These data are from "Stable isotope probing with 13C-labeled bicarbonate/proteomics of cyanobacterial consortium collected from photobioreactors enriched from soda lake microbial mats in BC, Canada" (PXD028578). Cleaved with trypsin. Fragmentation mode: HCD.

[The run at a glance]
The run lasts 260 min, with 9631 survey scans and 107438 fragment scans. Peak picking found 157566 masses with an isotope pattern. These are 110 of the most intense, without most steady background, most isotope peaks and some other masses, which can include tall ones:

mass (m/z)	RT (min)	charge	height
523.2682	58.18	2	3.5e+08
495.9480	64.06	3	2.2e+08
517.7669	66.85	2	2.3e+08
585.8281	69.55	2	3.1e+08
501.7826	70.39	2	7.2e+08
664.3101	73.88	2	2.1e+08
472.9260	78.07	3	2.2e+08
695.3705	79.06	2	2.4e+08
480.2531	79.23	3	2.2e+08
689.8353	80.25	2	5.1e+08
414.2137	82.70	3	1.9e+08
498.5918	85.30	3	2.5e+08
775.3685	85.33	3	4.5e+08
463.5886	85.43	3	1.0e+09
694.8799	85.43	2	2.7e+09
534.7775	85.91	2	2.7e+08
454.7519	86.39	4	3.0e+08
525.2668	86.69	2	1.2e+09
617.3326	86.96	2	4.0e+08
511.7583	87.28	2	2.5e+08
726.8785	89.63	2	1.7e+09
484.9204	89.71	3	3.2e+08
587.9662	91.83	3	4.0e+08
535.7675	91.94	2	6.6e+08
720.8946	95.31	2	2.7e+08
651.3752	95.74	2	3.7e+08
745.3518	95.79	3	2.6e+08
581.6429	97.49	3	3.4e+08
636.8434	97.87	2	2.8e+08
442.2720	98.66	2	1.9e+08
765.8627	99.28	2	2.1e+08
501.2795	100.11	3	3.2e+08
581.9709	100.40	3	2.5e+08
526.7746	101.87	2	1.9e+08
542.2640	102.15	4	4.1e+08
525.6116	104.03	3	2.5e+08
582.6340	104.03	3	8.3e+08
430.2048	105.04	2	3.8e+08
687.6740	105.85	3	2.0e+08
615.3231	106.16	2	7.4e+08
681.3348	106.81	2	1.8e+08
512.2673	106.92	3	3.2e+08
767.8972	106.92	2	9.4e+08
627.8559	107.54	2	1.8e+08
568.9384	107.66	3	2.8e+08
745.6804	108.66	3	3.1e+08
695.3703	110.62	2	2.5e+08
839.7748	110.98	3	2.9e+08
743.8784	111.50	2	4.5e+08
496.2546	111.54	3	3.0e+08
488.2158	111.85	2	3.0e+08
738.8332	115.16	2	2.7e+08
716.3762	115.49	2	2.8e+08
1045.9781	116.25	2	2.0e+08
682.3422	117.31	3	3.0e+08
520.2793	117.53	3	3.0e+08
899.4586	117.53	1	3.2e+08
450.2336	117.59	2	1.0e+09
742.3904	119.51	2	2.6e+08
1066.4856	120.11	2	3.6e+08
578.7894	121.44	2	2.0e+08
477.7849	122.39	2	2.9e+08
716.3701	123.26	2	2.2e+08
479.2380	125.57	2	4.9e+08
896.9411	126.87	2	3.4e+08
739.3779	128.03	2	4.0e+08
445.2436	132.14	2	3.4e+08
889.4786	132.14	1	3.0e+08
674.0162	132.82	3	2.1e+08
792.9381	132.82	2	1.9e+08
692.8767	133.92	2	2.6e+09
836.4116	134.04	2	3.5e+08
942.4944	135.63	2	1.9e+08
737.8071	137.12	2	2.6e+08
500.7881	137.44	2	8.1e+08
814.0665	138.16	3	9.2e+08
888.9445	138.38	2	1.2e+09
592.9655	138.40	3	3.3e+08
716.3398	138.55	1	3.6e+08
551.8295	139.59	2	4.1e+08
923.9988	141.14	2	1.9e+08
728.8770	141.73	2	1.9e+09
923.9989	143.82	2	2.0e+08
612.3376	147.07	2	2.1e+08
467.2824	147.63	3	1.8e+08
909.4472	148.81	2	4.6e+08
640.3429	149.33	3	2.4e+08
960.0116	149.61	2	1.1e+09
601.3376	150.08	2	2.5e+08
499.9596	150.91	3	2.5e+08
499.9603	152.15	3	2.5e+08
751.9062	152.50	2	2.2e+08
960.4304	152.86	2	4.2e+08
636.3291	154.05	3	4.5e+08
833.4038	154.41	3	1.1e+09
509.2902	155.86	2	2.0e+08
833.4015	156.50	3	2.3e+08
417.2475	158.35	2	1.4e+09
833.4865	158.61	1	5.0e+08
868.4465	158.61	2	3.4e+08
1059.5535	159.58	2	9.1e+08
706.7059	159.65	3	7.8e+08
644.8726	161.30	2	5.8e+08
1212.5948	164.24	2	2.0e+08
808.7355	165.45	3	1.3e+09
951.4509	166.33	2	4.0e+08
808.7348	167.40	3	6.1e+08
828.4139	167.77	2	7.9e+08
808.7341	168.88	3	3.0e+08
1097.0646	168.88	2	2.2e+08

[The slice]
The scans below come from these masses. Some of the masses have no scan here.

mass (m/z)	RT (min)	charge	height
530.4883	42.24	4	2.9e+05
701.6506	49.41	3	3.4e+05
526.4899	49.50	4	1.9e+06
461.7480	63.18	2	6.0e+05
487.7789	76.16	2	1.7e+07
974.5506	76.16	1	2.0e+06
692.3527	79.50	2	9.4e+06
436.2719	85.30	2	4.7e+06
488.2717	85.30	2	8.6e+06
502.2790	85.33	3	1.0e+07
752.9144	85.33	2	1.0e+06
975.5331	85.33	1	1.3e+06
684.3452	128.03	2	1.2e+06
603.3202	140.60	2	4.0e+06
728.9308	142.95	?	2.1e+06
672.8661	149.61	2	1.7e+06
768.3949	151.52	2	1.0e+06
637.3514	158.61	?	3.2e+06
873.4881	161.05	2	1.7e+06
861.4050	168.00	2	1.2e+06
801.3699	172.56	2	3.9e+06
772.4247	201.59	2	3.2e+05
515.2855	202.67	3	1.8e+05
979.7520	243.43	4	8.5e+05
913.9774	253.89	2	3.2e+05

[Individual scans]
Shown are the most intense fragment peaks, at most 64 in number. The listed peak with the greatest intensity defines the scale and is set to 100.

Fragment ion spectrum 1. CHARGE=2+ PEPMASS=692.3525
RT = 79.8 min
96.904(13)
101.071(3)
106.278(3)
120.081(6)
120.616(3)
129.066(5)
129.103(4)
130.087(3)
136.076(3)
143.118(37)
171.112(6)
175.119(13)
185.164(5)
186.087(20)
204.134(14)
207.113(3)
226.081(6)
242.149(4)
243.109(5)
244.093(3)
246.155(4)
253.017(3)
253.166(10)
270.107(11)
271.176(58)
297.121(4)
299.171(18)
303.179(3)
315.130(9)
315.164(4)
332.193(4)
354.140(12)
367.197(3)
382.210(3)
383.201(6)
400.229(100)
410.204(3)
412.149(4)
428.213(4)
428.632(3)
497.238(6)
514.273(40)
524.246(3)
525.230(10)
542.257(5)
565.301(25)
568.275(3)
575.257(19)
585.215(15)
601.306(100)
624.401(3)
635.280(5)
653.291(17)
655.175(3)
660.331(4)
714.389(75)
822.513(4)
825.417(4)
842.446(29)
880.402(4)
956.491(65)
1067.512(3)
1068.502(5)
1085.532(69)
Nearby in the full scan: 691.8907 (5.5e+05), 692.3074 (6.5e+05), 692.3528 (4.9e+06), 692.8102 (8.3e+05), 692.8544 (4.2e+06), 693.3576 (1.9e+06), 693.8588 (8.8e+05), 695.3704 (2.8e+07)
Best match: GAGIENQLSNPGAR
P(correct): 99%
Ions assigned:
  101.07 a2
  129.07 b2
  143.12 int. GI-CO
  171.11 int. GI
  175.12 y1
  186.09 b3
  226.08 int. EN-H2O
  242.15 int. QL
  243.11 int. NQ
  244.09 int. EN
  246.16 y2
  271.18 a4
  299.17 b4
  303.18 y3
  315.16 int. LSN
  383.20 y4-NH3
  400.23 y4
  410.20 b5-H2O
  428.21 b5
  514.27 y5
  524.25 b6-H2O
  525.23 b6-NH3
  542.26 b6
  601.31 y6
  653.29 b7-NH3
  714.39 y7
  825.42 y8-NH3
  842.45 y8
  956.49 y9
  1067.51 y10-H2O
  1068.50 y10-NH3
  1085.53 y10

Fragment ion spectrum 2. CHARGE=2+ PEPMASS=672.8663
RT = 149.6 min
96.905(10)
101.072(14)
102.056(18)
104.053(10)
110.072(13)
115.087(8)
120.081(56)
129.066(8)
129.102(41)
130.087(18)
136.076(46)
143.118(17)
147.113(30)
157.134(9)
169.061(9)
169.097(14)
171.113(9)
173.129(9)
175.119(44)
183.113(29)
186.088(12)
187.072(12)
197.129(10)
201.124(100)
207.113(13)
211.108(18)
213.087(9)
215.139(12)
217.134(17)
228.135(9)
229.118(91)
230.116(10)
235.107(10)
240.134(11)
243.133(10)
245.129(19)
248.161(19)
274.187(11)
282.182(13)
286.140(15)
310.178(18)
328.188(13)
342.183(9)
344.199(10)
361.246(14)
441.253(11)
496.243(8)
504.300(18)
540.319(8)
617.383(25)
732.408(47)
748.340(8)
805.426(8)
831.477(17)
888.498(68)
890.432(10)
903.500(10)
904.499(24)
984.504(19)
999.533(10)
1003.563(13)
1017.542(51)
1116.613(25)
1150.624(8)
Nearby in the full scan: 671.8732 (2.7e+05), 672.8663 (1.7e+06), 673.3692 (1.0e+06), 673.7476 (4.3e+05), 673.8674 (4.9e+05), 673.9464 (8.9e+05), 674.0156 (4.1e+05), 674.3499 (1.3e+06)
Best match: EVVEGVDIMVVR
P(correct): 99%
Ions assigned:
  102.06 a1
  104.05 imm M
  169.06 int. EG-H2O
  175.12 y1
  187.07 int. EG
  201.12 a2
  211.11 b2-H2O
  229.12 b2
  274.19 y2
  286.14 int. VEG
  310.18 b3-H2O
  328.19 b3
  344.20 int. IMV
  496.24 b5-H2O
  504.30 y4
  617.38 y5
  732.41 y6
  831.48 y7
  888.50 y8
  999.53 y9-H2O
  1017.54 y9
  1116.61 y10

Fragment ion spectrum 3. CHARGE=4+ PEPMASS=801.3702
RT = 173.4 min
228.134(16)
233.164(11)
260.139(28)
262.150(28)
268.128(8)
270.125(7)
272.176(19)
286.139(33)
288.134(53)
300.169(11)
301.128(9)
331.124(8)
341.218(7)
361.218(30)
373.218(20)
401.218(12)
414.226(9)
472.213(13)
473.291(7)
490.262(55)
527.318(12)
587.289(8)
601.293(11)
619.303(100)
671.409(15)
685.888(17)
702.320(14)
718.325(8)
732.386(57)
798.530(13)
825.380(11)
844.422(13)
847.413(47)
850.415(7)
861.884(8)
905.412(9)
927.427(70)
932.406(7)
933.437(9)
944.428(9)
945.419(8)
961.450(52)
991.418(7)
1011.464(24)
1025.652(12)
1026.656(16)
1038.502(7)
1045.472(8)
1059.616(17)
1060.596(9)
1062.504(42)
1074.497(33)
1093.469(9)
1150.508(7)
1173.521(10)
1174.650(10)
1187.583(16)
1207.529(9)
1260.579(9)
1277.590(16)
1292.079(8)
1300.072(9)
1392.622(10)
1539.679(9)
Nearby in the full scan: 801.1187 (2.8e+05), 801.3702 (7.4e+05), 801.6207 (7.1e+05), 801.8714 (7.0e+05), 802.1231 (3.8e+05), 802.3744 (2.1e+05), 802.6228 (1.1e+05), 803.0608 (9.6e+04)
Best match: no reliable match
Part of the spectrum fits: TTTWIWNLHADAHDFDSQTNDLEEVSR [z=4] - y2 262.15, y3 361.22, y4 490.26, y5 619.30, y6 732.39, y7 847.41, y9 1062.50, y11 1277.59, y12 1392.62

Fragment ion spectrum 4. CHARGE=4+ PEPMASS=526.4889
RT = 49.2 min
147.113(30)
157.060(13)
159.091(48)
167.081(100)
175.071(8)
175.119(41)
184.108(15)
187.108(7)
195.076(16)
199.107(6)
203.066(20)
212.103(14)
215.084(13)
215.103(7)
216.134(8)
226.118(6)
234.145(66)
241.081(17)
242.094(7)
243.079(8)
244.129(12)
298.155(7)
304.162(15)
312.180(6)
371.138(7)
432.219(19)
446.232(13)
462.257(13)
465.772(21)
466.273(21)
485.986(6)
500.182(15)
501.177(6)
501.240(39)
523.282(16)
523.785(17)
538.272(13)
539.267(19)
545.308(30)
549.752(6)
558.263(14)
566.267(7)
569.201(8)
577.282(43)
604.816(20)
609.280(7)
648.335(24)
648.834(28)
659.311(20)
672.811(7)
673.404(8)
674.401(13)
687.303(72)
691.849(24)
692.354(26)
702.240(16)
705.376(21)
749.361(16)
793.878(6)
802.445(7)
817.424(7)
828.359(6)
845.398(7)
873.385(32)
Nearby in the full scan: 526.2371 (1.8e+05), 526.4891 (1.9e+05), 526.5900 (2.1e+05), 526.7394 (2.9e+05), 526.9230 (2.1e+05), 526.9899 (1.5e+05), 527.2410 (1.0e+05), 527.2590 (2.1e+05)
Best match: QMEESDSSYDKEKLQER selected as M+1
P(correct): 99%
Ions assigned:
  175.12 y1
  242.09 b2-H2O
  243.08 b2-NH3
  304.16 y2
  371.14 b3-H2O
  432.22 y3
  465.77 y7²⁺
  466.27 y7²⁺ 13C
  500.18 b4-H2O
  523.28 y8²⁺
  523.79 y8²⁺ 13C
  545.31 y4
  604.82 y9²⁺
  648.34 y10²⁺
  648.83 y10²⁺ 13C
  673.40 y5
  674.40 y5 13C
  691.85 y11²⁺
  692.35 y11²⁺ 13C
  702.24 b6-H2O
  749.36 y12²⁺
  802.45 y6

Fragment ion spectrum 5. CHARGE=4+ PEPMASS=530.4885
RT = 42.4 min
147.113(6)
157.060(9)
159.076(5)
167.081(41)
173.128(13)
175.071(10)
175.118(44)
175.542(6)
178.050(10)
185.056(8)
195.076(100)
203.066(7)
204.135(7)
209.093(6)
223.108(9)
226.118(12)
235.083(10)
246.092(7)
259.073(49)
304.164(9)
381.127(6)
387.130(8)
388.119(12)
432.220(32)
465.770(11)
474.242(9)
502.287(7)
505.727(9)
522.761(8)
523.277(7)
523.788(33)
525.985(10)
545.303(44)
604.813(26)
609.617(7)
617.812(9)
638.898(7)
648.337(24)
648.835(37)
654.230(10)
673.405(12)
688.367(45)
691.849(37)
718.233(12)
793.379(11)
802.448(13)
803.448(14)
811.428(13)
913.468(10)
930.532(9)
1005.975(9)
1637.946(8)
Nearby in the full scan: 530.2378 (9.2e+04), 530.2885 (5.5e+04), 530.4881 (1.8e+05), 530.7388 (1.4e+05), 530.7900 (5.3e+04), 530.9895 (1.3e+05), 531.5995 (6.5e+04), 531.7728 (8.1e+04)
Best match: QM(+15.99)EESDSSYDKEKLQER selected as M+1
P(correct): 99%
Ions assigned:
  157.06 int. SS-H2O
  175.07 int. SS
  175.12 y1
  185.06 int. SD-H2O
  203.07 int. SD
  259.07 b2-NH3
  304.16 y2
  387.13 b3-H2O
  388.12 b3-NH3
  432.22 y3
  465.77 y7²⁺
  523.28 y8²⁺
  525.99 precursor-NH3⁴⁺
  545.30 y4
  604.81 y9²⁺
  648.34 y10²⁺
  648.84 y10²⁺ 13C
  673.41 y5
  691.85 y11²⁺
  718.23 b6-H2O
  802.45 y6
  803.45 y6 13C
  930.53 y7

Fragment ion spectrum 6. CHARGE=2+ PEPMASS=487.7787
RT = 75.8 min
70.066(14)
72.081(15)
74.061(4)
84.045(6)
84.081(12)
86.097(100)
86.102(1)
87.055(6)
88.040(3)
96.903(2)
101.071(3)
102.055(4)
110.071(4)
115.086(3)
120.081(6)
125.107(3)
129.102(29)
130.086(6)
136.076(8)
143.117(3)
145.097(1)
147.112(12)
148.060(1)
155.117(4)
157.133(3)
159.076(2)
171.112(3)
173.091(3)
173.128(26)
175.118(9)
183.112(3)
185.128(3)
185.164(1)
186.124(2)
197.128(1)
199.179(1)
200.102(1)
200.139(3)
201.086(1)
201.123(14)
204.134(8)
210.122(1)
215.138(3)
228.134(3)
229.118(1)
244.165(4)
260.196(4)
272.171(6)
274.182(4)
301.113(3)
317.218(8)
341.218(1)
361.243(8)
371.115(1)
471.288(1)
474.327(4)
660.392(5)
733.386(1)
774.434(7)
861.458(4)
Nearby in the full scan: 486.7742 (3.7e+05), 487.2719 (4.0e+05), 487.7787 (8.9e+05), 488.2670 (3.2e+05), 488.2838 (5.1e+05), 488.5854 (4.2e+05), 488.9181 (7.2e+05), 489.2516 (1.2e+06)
Best match: LSNGEITLK
P(correct): 99%
Ions assigned:
  74.06 imm T
  84.05 imm E-H2O
  84.08 imm K-NH3
  86.10 imm L/I
  87.06 imm N
  102.06 imm E
  129.10 y1-H2O
  130.09 y1-NH3
  147.11 y1
  173.13 a2
  183.11 b2-H2O
  197.13 int. IT-H2O
  201.12 b2
  215.14 int. IT
  260.20 y2
  301.11 int. NGE
  361.24 y3
  474.33 y4
  660.39 y6
  774.43 y7
  861.46 y8

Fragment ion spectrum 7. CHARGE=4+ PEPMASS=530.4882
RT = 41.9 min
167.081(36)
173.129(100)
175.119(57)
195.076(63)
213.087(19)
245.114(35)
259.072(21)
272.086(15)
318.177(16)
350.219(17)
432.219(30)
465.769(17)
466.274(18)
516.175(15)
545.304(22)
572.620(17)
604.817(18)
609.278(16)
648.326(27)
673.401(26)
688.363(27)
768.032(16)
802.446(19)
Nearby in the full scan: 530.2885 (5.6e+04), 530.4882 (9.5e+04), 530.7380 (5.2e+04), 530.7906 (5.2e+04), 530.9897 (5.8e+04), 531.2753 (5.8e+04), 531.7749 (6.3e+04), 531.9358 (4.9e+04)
Best match: QM(+15.99)EESDSSYDKEKLQER selected as M+1
P(correct): 99%
Ions assigned:
  175.12 y1
  259.07 b2-NH3
  432.22 y3
  465.77 y7²⁺
  466.27 y7²⁺ 13C
  516.18 b4-H2O
  545.30 y4
  604.82 y9²⁺
  648.33 y10²⁺
  673.40 y5
  802.45 y6

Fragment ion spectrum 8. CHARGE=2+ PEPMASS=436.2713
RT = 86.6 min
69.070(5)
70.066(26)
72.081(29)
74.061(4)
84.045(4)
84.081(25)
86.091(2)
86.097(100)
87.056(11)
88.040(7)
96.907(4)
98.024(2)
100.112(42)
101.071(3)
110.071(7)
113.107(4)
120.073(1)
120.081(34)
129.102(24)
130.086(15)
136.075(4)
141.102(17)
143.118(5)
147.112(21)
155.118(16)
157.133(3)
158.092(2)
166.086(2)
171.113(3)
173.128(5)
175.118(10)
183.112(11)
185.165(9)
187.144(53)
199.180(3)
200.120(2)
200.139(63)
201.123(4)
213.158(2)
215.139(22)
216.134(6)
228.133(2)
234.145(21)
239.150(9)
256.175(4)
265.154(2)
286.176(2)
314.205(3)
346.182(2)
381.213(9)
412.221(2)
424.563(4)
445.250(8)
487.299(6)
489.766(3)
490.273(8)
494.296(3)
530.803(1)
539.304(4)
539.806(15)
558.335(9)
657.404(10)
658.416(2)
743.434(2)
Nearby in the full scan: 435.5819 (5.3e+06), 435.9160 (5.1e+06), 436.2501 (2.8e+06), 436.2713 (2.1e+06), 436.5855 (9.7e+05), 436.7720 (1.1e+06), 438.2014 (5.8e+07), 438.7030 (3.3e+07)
Best match: not identified

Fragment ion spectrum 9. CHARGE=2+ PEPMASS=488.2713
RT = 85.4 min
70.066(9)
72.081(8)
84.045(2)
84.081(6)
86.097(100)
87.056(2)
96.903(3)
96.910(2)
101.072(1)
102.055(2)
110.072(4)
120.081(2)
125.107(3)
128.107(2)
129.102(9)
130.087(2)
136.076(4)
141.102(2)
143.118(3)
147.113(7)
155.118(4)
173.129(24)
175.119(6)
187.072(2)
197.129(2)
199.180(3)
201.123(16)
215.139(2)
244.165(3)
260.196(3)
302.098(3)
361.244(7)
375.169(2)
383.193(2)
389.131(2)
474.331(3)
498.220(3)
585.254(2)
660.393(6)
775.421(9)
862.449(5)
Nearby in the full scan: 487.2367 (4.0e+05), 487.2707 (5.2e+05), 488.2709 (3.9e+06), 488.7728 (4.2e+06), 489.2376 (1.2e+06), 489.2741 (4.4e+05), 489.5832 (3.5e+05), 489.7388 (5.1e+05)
Relative to scan 6, the neutral mass is about 0.99 Da heavier. Recurring here: scan 6's b2, y1, y2, y3, y4 and y6. Moved by the same mass: that scan's y7 to 775.42, y8 to 862.45.
Best match: LSN(+0.98)GEITLK
P(correct): 99%
Ions assigned:
  84.05 imm E-H2O
  84.08 imm K-NH3
  86.10 imm L/I
  102.06 imm E
  129.10 y1-H2O
  130.09 y1-NH3
  147.11 y1
  173.13 a2
  187.07 int. GE
  197.13 int. IT-H2O
  201.12 b2
  215.14 int. IT
  260.20 y2
  302.10 int. N(+0.98)GE
  361.24 y3
  389.13 int. SN(+0.98)GE
  474.33 y4
  660.39 y6
  775.42 y7
  862.45 y8

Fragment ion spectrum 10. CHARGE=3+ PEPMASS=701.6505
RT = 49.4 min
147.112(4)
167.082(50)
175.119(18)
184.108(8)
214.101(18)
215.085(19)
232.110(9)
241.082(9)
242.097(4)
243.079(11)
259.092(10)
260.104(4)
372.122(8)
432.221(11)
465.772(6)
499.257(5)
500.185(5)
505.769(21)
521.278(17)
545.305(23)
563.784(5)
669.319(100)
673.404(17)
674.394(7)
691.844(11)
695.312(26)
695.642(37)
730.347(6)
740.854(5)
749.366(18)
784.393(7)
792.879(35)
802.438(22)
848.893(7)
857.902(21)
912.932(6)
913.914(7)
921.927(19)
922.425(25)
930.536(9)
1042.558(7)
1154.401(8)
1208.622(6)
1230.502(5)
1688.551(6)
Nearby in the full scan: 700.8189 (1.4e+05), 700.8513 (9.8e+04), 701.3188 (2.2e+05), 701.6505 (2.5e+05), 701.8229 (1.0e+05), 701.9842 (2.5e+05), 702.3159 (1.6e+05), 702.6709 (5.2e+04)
Best match: QMEESDSSYDKEKLQER selected as M+1
P(correct): 99%
Ions assigned:
  175.12 y1
  232.11 a2
  241.08 int. EE-H2O
  242.10 b2-H2O
  243.08 b2-NH3
  259.09 int. EE
  260.10 b2
  372.12 b3-NH3
  432.22 y3
  465.77 y7²⁺
  500.19 b4-H2O
  545.31 y4
  673.40 y5
  691.84 y11²⁺
  695.31 precursor-H2O³⁺
  695.64 precursor-NH3³⁺
  740.85 y12-NH3²⁺
  749.37 y12²⁺
  792.88 y13²⁺
  802.44 y6
  848.89 y14-NH3²⁺
  912.93 y15-H2O²⁺
  921.93 y15²⁺
  922.43 y15²⁺ 13C
  930.54 y7
  1154.40 b10-H2O
  1208.62 y9

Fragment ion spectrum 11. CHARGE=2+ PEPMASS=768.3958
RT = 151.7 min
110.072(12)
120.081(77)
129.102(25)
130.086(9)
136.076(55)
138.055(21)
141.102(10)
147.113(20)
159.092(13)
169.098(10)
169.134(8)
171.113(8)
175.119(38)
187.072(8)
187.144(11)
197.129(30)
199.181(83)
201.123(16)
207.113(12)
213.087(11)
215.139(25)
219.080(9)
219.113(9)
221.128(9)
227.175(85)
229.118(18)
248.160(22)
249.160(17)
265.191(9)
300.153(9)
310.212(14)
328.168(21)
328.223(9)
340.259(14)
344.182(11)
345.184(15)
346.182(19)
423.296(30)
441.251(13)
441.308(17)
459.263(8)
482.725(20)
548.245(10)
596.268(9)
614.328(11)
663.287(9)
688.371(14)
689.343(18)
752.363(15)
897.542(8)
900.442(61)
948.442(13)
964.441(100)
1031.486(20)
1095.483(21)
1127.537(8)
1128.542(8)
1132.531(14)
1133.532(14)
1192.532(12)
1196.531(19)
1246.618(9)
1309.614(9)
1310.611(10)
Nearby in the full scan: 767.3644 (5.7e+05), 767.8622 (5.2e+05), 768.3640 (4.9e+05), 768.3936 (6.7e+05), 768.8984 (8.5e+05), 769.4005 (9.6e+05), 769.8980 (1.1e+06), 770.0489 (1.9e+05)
Best match: LILTMPDTM(+15.99)SLER
P(correct): 99%
Ions assigned:
  175.12 y1
  199.18 a2
  227.18 b2
  310.21 int. ILT-H2O
  328.17 int. LTM-H2O
  328.22 int. ILT
  340.26 b3
  346.18 int. LTM
  423.30 b4-H2O
  441.31 b4
  459.26 int. ILTM
  482.73 y8²⁺
  548.25 y9²⁺
  752.36 y6
  900.44 y8-CH4SO
  964.44 y8
  1031.49 y9-CH4SO
  1095.48 y9
  1132.53 y10-CH4SO
  1133.53 y10-CH4SO 13C
  1196.53 y10
  1309.61 y11
  1310.61 y11 13C

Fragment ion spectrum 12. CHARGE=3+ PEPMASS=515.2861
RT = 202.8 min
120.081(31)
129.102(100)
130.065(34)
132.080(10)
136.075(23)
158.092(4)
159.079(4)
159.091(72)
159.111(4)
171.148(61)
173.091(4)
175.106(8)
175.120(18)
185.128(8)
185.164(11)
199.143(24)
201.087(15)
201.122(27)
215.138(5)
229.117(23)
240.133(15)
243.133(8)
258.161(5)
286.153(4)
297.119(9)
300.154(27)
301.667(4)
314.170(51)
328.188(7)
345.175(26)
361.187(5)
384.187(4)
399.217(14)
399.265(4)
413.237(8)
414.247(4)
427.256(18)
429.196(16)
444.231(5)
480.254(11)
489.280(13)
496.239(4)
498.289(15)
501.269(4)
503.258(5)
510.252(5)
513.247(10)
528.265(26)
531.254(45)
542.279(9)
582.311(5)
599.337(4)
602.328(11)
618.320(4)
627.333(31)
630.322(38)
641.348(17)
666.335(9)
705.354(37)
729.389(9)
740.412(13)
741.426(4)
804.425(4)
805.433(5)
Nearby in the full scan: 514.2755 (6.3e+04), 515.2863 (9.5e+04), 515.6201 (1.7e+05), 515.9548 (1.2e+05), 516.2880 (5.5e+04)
Best match: VVDLAELVSEKWVG
P(correct): 99%
Ions assigned:
  159.09 imm W
  171.15 a2
  175.11 y2
  199.14 b2
  300.15 int. DLA
  314.17 b3
  328.19 int. VDL
  345.18 int. SEK
  361.19 y3
  413.24 int. AELV
  414.25 int. KWV
  427.26 b4
  429.20 int. DLAE
  489.28 y4
  498.29 b5
  531.25 int. SEKW
  599.34 a6
  618.32 y5
  627.33 b6
  705.35 y6
  740.41 b7
  804.43 y7

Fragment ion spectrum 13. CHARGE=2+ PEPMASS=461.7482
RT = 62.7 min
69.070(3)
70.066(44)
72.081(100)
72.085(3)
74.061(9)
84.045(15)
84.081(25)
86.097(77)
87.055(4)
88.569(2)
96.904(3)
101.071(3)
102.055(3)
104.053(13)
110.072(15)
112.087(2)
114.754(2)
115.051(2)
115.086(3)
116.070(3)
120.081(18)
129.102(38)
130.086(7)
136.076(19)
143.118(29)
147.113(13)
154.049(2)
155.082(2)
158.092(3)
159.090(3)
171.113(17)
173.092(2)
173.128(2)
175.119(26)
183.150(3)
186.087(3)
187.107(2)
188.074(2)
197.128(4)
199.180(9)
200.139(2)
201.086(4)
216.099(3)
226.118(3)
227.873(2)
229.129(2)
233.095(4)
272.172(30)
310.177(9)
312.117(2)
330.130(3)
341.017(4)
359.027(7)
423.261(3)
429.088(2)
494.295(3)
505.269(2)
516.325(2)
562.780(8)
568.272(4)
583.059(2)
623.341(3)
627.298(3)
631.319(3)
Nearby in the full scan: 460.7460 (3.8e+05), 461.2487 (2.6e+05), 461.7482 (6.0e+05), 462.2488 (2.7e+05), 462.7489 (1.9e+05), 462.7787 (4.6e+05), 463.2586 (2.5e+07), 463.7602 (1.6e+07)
Best match: VAEEALYK
P(correct): 99%
Ions assigned:
  72.08 imm V
  84.05 imm E-H2O
  84.08 imm K-NH3
  86.10 imm L/I
  102.06 imm E
  129.10 y1-H2O
  130.09 y1-NH3
  136.08 imm Y
  143.12 a2
  147.11 y1
  171.11 b2
  173.09 int. AE-CO
  201.09 int. AE
  310.18 y2
  312.12 int. AEE-H2O
  330.13 int. AEE
  423.26 y3
  494.30 y4
  623.34 y5

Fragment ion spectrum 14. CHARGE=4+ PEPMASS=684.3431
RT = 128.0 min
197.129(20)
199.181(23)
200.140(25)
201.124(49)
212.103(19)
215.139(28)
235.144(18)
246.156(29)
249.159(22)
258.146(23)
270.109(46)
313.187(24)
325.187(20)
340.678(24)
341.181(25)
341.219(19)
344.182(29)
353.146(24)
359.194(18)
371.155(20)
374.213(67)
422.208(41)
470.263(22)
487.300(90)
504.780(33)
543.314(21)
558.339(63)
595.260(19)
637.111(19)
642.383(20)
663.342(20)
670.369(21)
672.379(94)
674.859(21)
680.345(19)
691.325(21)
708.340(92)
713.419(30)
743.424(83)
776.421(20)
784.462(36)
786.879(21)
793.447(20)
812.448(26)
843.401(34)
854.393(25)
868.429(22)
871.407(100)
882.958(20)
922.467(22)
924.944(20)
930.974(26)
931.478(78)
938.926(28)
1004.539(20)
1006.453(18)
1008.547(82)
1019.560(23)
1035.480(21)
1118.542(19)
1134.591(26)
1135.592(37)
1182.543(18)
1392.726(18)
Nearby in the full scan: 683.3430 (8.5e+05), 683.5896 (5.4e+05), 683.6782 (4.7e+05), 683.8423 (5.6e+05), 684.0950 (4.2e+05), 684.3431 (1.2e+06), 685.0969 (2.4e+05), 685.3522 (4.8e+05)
Best match: GAQSHNLYPGDTVEKDYIANALQAR selected as M+3
P(correct): 99%
Ions assigned:
  246.16 y2
  270.11 int. PGD
  313.19 int. ALQ
  371.16 int. PGDT
  374.21 y3
  470.26 y4-NH3
  487.30 y4
  558.34 y5
  595.26 b6
  672.38 y6
  680.35 a7
  691.33 b7-NH3
  708.34 b7
  743.42 y7
  854.39 b8-NH3
  868.43 y23³⁺
  871.41 b8
  922.47 y17-NH3²⁺
  930.97 y17²⁺
  931.48 y17²⁺ 13C
  1019.56 y9
  1134.59 y10
  1135.59 y10 13C

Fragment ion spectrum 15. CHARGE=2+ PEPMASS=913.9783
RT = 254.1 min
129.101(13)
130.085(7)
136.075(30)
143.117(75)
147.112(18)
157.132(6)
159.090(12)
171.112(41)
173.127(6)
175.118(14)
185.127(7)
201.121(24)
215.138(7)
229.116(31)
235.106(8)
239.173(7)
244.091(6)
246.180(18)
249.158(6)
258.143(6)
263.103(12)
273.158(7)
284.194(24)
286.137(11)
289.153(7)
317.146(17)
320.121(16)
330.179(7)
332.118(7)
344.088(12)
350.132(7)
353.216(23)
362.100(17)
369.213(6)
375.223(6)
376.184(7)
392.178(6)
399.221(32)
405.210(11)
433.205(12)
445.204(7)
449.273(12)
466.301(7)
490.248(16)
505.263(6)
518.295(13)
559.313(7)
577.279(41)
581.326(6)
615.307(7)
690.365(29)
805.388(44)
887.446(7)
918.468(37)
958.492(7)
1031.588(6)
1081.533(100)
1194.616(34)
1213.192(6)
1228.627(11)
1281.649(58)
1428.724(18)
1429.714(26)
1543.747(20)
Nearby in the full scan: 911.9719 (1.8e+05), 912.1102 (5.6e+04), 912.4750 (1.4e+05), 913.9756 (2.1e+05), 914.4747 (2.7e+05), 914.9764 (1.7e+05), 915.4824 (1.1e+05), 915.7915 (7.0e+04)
Best match: GLLDFSIYLDISDEVK
P(correct): 99%
Ions assigned:
  129.10 y1-H2O
  130.09 y1-NH3
  136.08 imm Y
  143.12 a2
  147.11 y1
  171.11 b2
  173.13 int. SI-CO
  201.12 int. SI
  229.12 int. LD
  235.11 int. FS
  246.18 y2
  263.10 int. DF
  284.19 b3
  350.13 int. DFS
  375.22 y3
  376.18 int. LDF
  392.18 int. YLD
  399.22 b4
  490.25 y4
  505.26 int. IYLD
  577.28 y5
  615.31 b6-H2O
  690.37 y6
  805.39 y7
  918.47 y8
  1081.53 y9
  1194.62 y10
  1281.65 y11
  1428.72 y12
  1543.75 y13

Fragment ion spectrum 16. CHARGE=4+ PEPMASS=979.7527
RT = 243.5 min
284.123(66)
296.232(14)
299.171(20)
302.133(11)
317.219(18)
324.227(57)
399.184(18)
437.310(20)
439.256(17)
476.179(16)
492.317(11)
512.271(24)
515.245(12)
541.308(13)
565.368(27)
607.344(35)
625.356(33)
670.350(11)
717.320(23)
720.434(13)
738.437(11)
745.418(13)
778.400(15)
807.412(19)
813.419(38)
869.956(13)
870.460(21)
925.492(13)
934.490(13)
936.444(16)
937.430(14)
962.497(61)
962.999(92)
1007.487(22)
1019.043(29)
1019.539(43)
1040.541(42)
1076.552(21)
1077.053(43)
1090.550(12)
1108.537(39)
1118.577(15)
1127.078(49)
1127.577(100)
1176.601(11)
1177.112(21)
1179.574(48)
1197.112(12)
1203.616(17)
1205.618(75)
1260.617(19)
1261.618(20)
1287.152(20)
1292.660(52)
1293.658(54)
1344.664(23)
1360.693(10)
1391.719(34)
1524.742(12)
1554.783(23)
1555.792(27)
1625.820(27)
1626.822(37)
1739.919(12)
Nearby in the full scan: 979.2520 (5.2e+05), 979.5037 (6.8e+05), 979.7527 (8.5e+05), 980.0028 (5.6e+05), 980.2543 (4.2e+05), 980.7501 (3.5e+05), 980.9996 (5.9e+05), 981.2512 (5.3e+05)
Best match: DSVPLILQSC(+57.02)LDYGVTDLGQIAYVLATAEHESHLGK selected as M+3
P(correct): 90%
Competing matches: DSVPLILQSC(+57.02)LDYGVTDLGQ(+0.98)IAYVLATAEHESHLGK selected as M+2 [5%]
The 1 Da shift has two readings: isotope or deamidation.
Ions assigned (first sequence):
  284.12 b3-H2O
  299.17 int. LGQ
  302.13 b3
  317.22 y3
  324.23 int. PLI
  399.18 b4
  437.31 int. PLIL
  476.18 int. SC(+57.02)LD
  512.27 b5
  541.31 y5
  565.37 int. PLILQ
  607.34 b6-H2O
  625.36 b6
  670.35 y6
  720.43 b7-H2O
  738.44 b7
  807.41 y7
  813.42 y15²⁺
  869.96 y16²⁺
  870.46 y16²⁺ 13C
  936.44 y8
  962.50 y18²⁺
  963.00 y18²⁺ 13C
  1007.49 y9
  1019.04 y19²⁺
  1019.54 y19²⁺ 13C
  1076.55 y20²⁺
  1077.05 y20²⁺ 13C
  1108.54 y10
  1118.58 y21-NH3²⁺
  1127.08 y21²⁺
  1127.58 y21²⁺ 13C
  1176.60 y22²⁺
  1177.11 y22²⁺ 13C
  1179.57 y11
  1292.66 y12
  1293.66 y12 13C
  1391.72 y13
  1554.78 y14
  1555.79 y14 13C
  1625.82 y15
  1626.82 y15 13C

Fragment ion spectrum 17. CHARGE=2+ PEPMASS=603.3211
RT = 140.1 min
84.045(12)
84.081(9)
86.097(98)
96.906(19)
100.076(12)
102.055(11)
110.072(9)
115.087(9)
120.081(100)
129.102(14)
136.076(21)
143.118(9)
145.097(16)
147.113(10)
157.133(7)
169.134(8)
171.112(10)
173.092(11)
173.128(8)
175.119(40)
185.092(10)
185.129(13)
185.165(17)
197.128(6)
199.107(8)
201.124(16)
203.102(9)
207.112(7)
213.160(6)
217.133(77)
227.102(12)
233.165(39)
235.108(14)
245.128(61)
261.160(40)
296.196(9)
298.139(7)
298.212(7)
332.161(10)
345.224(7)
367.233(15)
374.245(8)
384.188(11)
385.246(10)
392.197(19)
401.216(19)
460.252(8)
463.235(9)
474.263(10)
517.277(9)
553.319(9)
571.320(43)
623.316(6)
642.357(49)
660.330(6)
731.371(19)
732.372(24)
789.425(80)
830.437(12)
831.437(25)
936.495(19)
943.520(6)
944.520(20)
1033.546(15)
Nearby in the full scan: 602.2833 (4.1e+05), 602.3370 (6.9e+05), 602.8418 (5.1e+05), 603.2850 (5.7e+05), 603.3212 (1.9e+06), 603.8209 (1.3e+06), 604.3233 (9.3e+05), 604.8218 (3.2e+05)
Best match: ATPFFAGLPER
P(correct): 99%
Ions assigned:
  84.05 imm E-H2O
  86.10 imm L/I
  102.06 imm E
  120.08 imm F
  143.12 int. GL-CO
  145.10 a2
  171.11 int. GL
  173.09 b2
  175.12 y1
  199.11 int. TP
  217.13 int. PF-CO
  227.10 int. PE
  245.13 int. PF
  384.19 y3-NH3
  392.20 int. PFF
  401.22 y3
  463.24 int. PFFA
  517.28 y9²⁺
  571.32 y5
  642.36 y6
  789.43 y7
  936.50 y8
  1033.55 y9

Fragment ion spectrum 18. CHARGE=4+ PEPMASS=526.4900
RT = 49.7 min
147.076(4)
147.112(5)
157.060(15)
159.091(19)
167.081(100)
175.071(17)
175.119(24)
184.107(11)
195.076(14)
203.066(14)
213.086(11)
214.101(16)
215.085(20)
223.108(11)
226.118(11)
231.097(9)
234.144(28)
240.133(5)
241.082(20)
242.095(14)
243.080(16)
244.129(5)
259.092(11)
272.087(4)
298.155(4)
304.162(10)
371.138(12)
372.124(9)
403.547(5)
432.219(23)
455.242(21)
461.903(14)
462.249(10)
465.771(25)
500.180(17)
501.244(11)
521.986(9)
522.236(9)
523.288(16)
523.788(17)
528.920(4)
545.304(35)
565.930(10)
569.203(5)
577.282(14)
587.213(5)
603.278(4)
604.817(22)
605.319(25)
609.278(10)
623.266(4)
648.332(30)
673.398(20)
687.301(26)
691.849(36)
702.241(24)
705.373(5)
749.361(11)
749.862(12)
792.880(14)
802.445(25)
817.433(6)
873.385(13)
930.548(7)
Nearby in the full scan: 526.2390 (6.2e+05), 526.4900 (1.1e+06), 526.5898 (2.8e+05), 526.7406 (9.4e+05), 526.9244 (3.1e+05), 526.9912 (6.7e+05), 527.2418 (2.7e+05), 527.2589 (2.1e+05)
Best match: QMEESDSSYDKEKLQER selected as M+1
P(correct): 99%
Ions assigned:
  147.08 int. SS-CO
  157.06 int. SS-H2O
  175.07 int. SS
  175.12 y1
  203.07 int. SD
  231.10 int. EE-CO
  241.08 int. EE-H2O
  242.10 b2-H2O
  243.08 b2-NH3
  244.13 int. DK
  259.09 int. EE
  304.16 y2
  371.14 b3-H2O
  372.12 b3-NH3
  403.55 y9³⁺
  432.22 y3
  465.77 y7²⁺
  500.18 b4-H2O
  521.99 precursor-NH3⁴⁺
  522.24 precursor-NH3⁴⁺ 13C
  523.29 y8²⁺
  523.79 y8²⁺ 13C
  528.92 y13³⁺
  545.30 y4
  587.21 b5-H2O
  604.82 y9²⁺
  605.32 y9²⁺ 13C
  648.33 y10²⁺
  673.40 y5
  691.85 y11²⁺
  702.24 b6-H2O
  749.36 y12²⁺
  749.86 y12²⁺ 13C
  792.88 y13²⁺
  802.45 y6

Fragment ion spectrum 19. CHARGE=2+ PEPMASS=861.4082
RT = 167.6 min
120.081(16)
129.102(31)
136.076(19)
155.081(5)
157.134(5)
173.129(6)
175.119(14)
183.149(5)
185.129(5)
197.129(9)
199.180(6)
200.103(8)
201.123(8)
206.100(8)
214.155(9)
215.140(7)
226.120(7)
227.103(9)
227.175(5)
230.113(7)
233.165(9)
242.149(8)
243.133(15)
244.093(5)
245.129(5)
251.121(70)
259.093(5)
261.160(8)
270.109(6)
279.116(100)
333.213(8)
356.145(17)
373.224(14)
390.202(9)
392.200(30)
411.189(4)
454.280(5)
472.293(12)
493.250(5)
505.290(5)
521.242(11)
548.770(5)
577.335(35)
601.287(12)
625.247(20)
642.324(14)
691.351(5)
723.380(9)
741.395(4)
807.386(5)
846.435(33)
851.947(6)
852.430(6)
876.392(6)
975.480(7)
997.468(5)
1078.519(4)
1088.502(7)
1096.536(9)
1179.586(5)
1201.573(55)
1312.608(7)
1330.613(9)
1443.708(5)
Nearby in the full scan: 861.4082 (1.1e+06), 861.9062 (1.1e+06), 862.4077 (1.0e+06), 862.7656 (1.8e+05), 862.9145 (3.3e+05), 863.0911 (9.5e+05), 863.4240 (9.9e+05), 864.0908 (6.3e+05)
Best match: MFIEPEEPGDPFKVS
P(correct): 99%
Ions assigned:
  120.08 imm F
  155.08 int. PG
  215.14 int. IE-CO
  227.10 int. EP
  233.17 int. FI-CO
  243.13 int. IE
  245.13 int. PF
  251.12 a2
  259.09 int. EE
  261.16 int. FI
  270.11 int. PGD
  279.12 b2
  333.21 y3
  356.15 int. EPE
  373.22 int. PFK
  390.20 int. FIE
  392.20 b3
  472.29 int. PFKV
  493.25 a4
  521.24 b4
  577.34 y5
  601.29 y11²⁺
  625.25 int. PEEPGD
  642.32 int. PGDPFK
  846.44 y8
  975.48 y9
  1201.57 y11
  1312.61 y12-H2O
  1330.61 y12
  1443.71 y13

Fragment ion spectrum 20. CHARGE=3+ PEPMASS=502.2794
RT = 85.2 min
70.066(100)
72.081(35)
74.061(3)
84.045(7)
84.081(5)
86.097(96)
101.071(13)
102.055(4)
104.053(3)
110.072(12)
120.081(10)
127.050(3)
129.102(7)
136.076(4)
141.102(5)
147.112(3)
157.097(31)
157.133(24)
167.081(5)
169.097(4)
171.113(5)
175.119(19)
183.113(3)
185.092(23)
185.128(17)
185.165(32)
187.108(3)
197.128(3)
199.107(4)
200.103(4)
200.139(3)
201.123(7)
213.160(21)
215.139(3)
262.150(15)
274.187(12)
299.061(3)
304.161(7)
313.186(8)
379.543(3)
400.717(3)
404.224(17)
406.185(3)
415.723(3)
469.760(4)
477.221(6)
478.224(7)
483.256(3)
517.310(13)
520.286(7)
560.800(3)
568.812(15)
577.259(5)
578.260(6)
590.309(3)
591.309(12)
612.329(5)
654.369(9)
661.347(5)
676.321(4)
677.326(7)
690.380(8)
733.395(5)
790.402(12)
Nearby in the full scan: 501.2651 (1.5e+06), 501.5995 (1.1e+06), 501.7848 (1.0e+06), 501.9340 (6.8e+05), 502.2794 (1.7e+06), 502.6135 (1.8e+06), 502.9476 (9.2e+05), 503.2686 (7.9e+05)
Best match: LAPSPTGNLHIGTAR
P(correct): 95%
Ions assigned:
  70.07 imm P
  74.06 imm T
  86.10 imm L/I
  110.07 imm H
  141.10 int. AP-CO
  157.10 int. PS-CO
  157.13 a2
  167.08 int. PS-H2O
  169.10 int. AP
  171.11 int. IG
  175.12 y1
  185.09 int. PS
  185.13 b2
  199.11 int. PT
  404.22 y4
  469.76 y9²⁺
  483.26 int. PTGNL
  517.31 y5
  520.29 y10²⁺
  568.81 y11²⁺
  612.33 y12²⁺
  654.37 y6

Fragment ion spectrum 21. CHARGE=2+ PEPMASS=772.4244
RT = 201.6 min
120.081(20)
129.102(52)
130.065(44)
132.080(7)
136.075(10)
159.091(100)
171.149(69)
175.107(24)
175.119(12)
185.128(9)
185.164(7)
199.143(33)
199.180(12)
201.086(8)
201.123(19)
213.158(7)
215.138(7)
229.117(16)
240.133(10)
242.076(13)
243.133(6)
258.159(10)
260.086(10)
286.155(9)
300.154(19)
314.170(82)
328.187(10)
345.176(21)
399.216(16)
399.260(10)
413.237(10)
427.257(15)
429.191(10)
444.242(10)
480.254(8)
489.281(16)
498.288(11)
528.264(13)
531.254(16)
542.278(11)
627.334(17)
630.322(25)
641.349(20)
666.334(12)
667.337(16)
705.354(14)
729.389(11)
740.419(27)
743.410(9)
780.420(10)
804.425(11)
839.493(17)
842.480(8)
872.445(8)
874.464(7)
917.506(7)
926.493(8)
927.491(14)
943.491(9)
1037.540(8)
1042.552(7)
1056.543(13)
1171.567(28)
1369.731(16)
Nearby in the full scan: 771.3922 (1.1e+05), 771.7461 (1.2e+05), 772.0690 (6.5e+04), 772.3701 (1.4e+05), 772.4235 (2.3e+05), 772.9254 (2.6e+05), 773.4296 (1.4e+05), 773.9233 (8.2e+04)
Same neutral mass as scan 12, in a different charge state. Recurring here: scan 12's b4, b5, b6, b7, y2, y4, y6 and y7.
Best match: VVDLAELVSEKWVG
P(correct): 99%
Ions assigned:
  159.09 imm W
  171.15 a2
  175.11 y2
  185.13 int. LA
  185.16 int. LV-CO
  199.14 b2
  201.09 int. AE
  201.12 int. DL-CO
  213.16 int. LV
  215.14 int. EL-CO
  229.12 int. DL
  243.13 int. EL
  258.16 int. WV-CO
  286.16 int. WV
  300.15 int. DLA
  314.17 b3
  328.19 int. VDL
  345.18 int. SEK
  399.26 a4
  413.24 int. AELV
  427.26 b4
  444.24 int. VSEK
  489.28 y4
  498.29 b5
  531.25 int. SEKW
  627.33 b6
  705.35 y6
  740.42 b7
  804.43 y7
  839.49 b8
  917.51 y8
  1037.54 b10-H2O
  1369.73 b12

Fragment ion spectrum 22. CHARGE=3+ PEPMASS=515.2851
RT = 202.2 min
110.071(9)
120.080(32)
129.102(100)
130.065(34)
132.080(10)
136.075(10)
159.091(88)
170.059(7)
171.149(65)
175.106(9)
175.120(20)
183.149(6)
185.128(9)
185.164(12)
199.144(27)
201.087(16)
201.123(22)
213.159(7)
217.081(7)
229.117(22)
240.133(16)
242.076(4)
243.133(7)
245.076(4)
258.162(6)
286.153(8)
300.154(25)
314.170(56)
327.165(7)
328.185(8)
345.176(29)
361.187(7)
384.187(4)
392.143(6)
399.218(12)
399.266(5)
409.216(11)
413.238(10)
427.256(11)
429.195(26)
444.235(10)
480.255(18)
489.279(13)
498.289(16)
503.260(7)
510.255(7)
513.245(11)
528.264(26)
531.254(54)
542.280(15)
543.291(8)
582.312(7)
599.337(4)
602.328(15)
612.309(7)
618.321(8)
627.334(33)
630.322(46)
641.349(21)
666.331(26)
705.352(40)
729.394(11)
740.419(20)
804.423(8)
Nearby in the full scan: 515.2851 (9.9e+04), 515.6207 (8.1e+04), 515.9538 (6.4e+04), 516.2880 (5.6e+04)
The same neutral mass as scan 21, in a different charge state. Shared peaks include that scan's b4, b5, b6, b7, y2, y4, y6 and y7.
Best match: VVDLAELVSEKWVG
P(correct): 99%
Ions assigned:
  159.09 imm W
  171.15 a2
  175.11 y2
  199.14 b2
  300.15 int. DLA
  314.17 b3
  327.17 int. SEK-H2O
  328.19 int. VDL
  345.18 int. SEK
  361.19 y3
  413.24 int. AELV
  427.26 b4
  429.20 int. DLAE
  489.28 y4
  498.29 b5
  531.25 int. SEKW
  543.29 int. EKWV
  599.34 a6
  618.32 y5
  627.33 b6
  705.35 y6
  740.42 b7
  804.42 y7

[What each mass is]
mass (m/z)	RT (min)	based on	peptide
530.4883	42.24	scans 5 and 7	QM(+15.99)EESDSSYDKEKLQER selected as M+1
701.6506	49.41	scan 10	QMEESDSSYDKEKLQER selected as M+1
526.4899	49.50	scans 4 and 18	QMEESDSSYDKEKLQER selected as M+1
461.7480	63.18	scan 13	VAEEALYK
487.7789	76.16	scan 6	LSNGEITLK
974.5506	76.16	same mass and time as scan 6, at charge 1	LSNGEITLK
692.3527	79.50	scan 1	GAGIENQLSNPGAR
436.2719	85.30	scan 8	unassigned
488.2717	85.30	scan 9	LSN(+0.98)GEITLK
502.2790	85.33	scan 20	LAPSPTGNLHIGTAR
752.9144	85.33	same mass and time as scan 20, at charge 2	LAPSPTGNLHIGTAR
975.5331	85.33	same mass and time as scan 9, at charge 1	LSN(+0.98)GEITLK
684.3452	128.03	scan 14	GAQSHNLYPGDTVEKDYIANALQAR selected as M+3
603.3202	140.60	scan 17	ATPFFAGLPER
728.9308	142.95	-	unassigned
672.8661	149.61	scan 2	EVVEGVDIMVVR
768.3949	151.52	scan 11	LILTMPDTM(+15.99)SLER
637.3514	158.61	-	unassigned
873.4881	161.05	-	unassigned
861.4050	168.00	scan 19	MFIEPEEPGDPFKVS
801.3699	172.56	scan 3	unassigned
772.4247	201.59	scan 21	VVDLAELVSEKWVG
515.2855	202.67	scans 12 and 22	VVDLAELVSEKWVG
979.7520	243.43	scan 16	DSVPLILQSC(+57.02)LDYGVTDLGQIAYVLATAEHESHLGK selected as M+3
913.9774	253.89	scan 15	GLLDFSIYLDISDEVK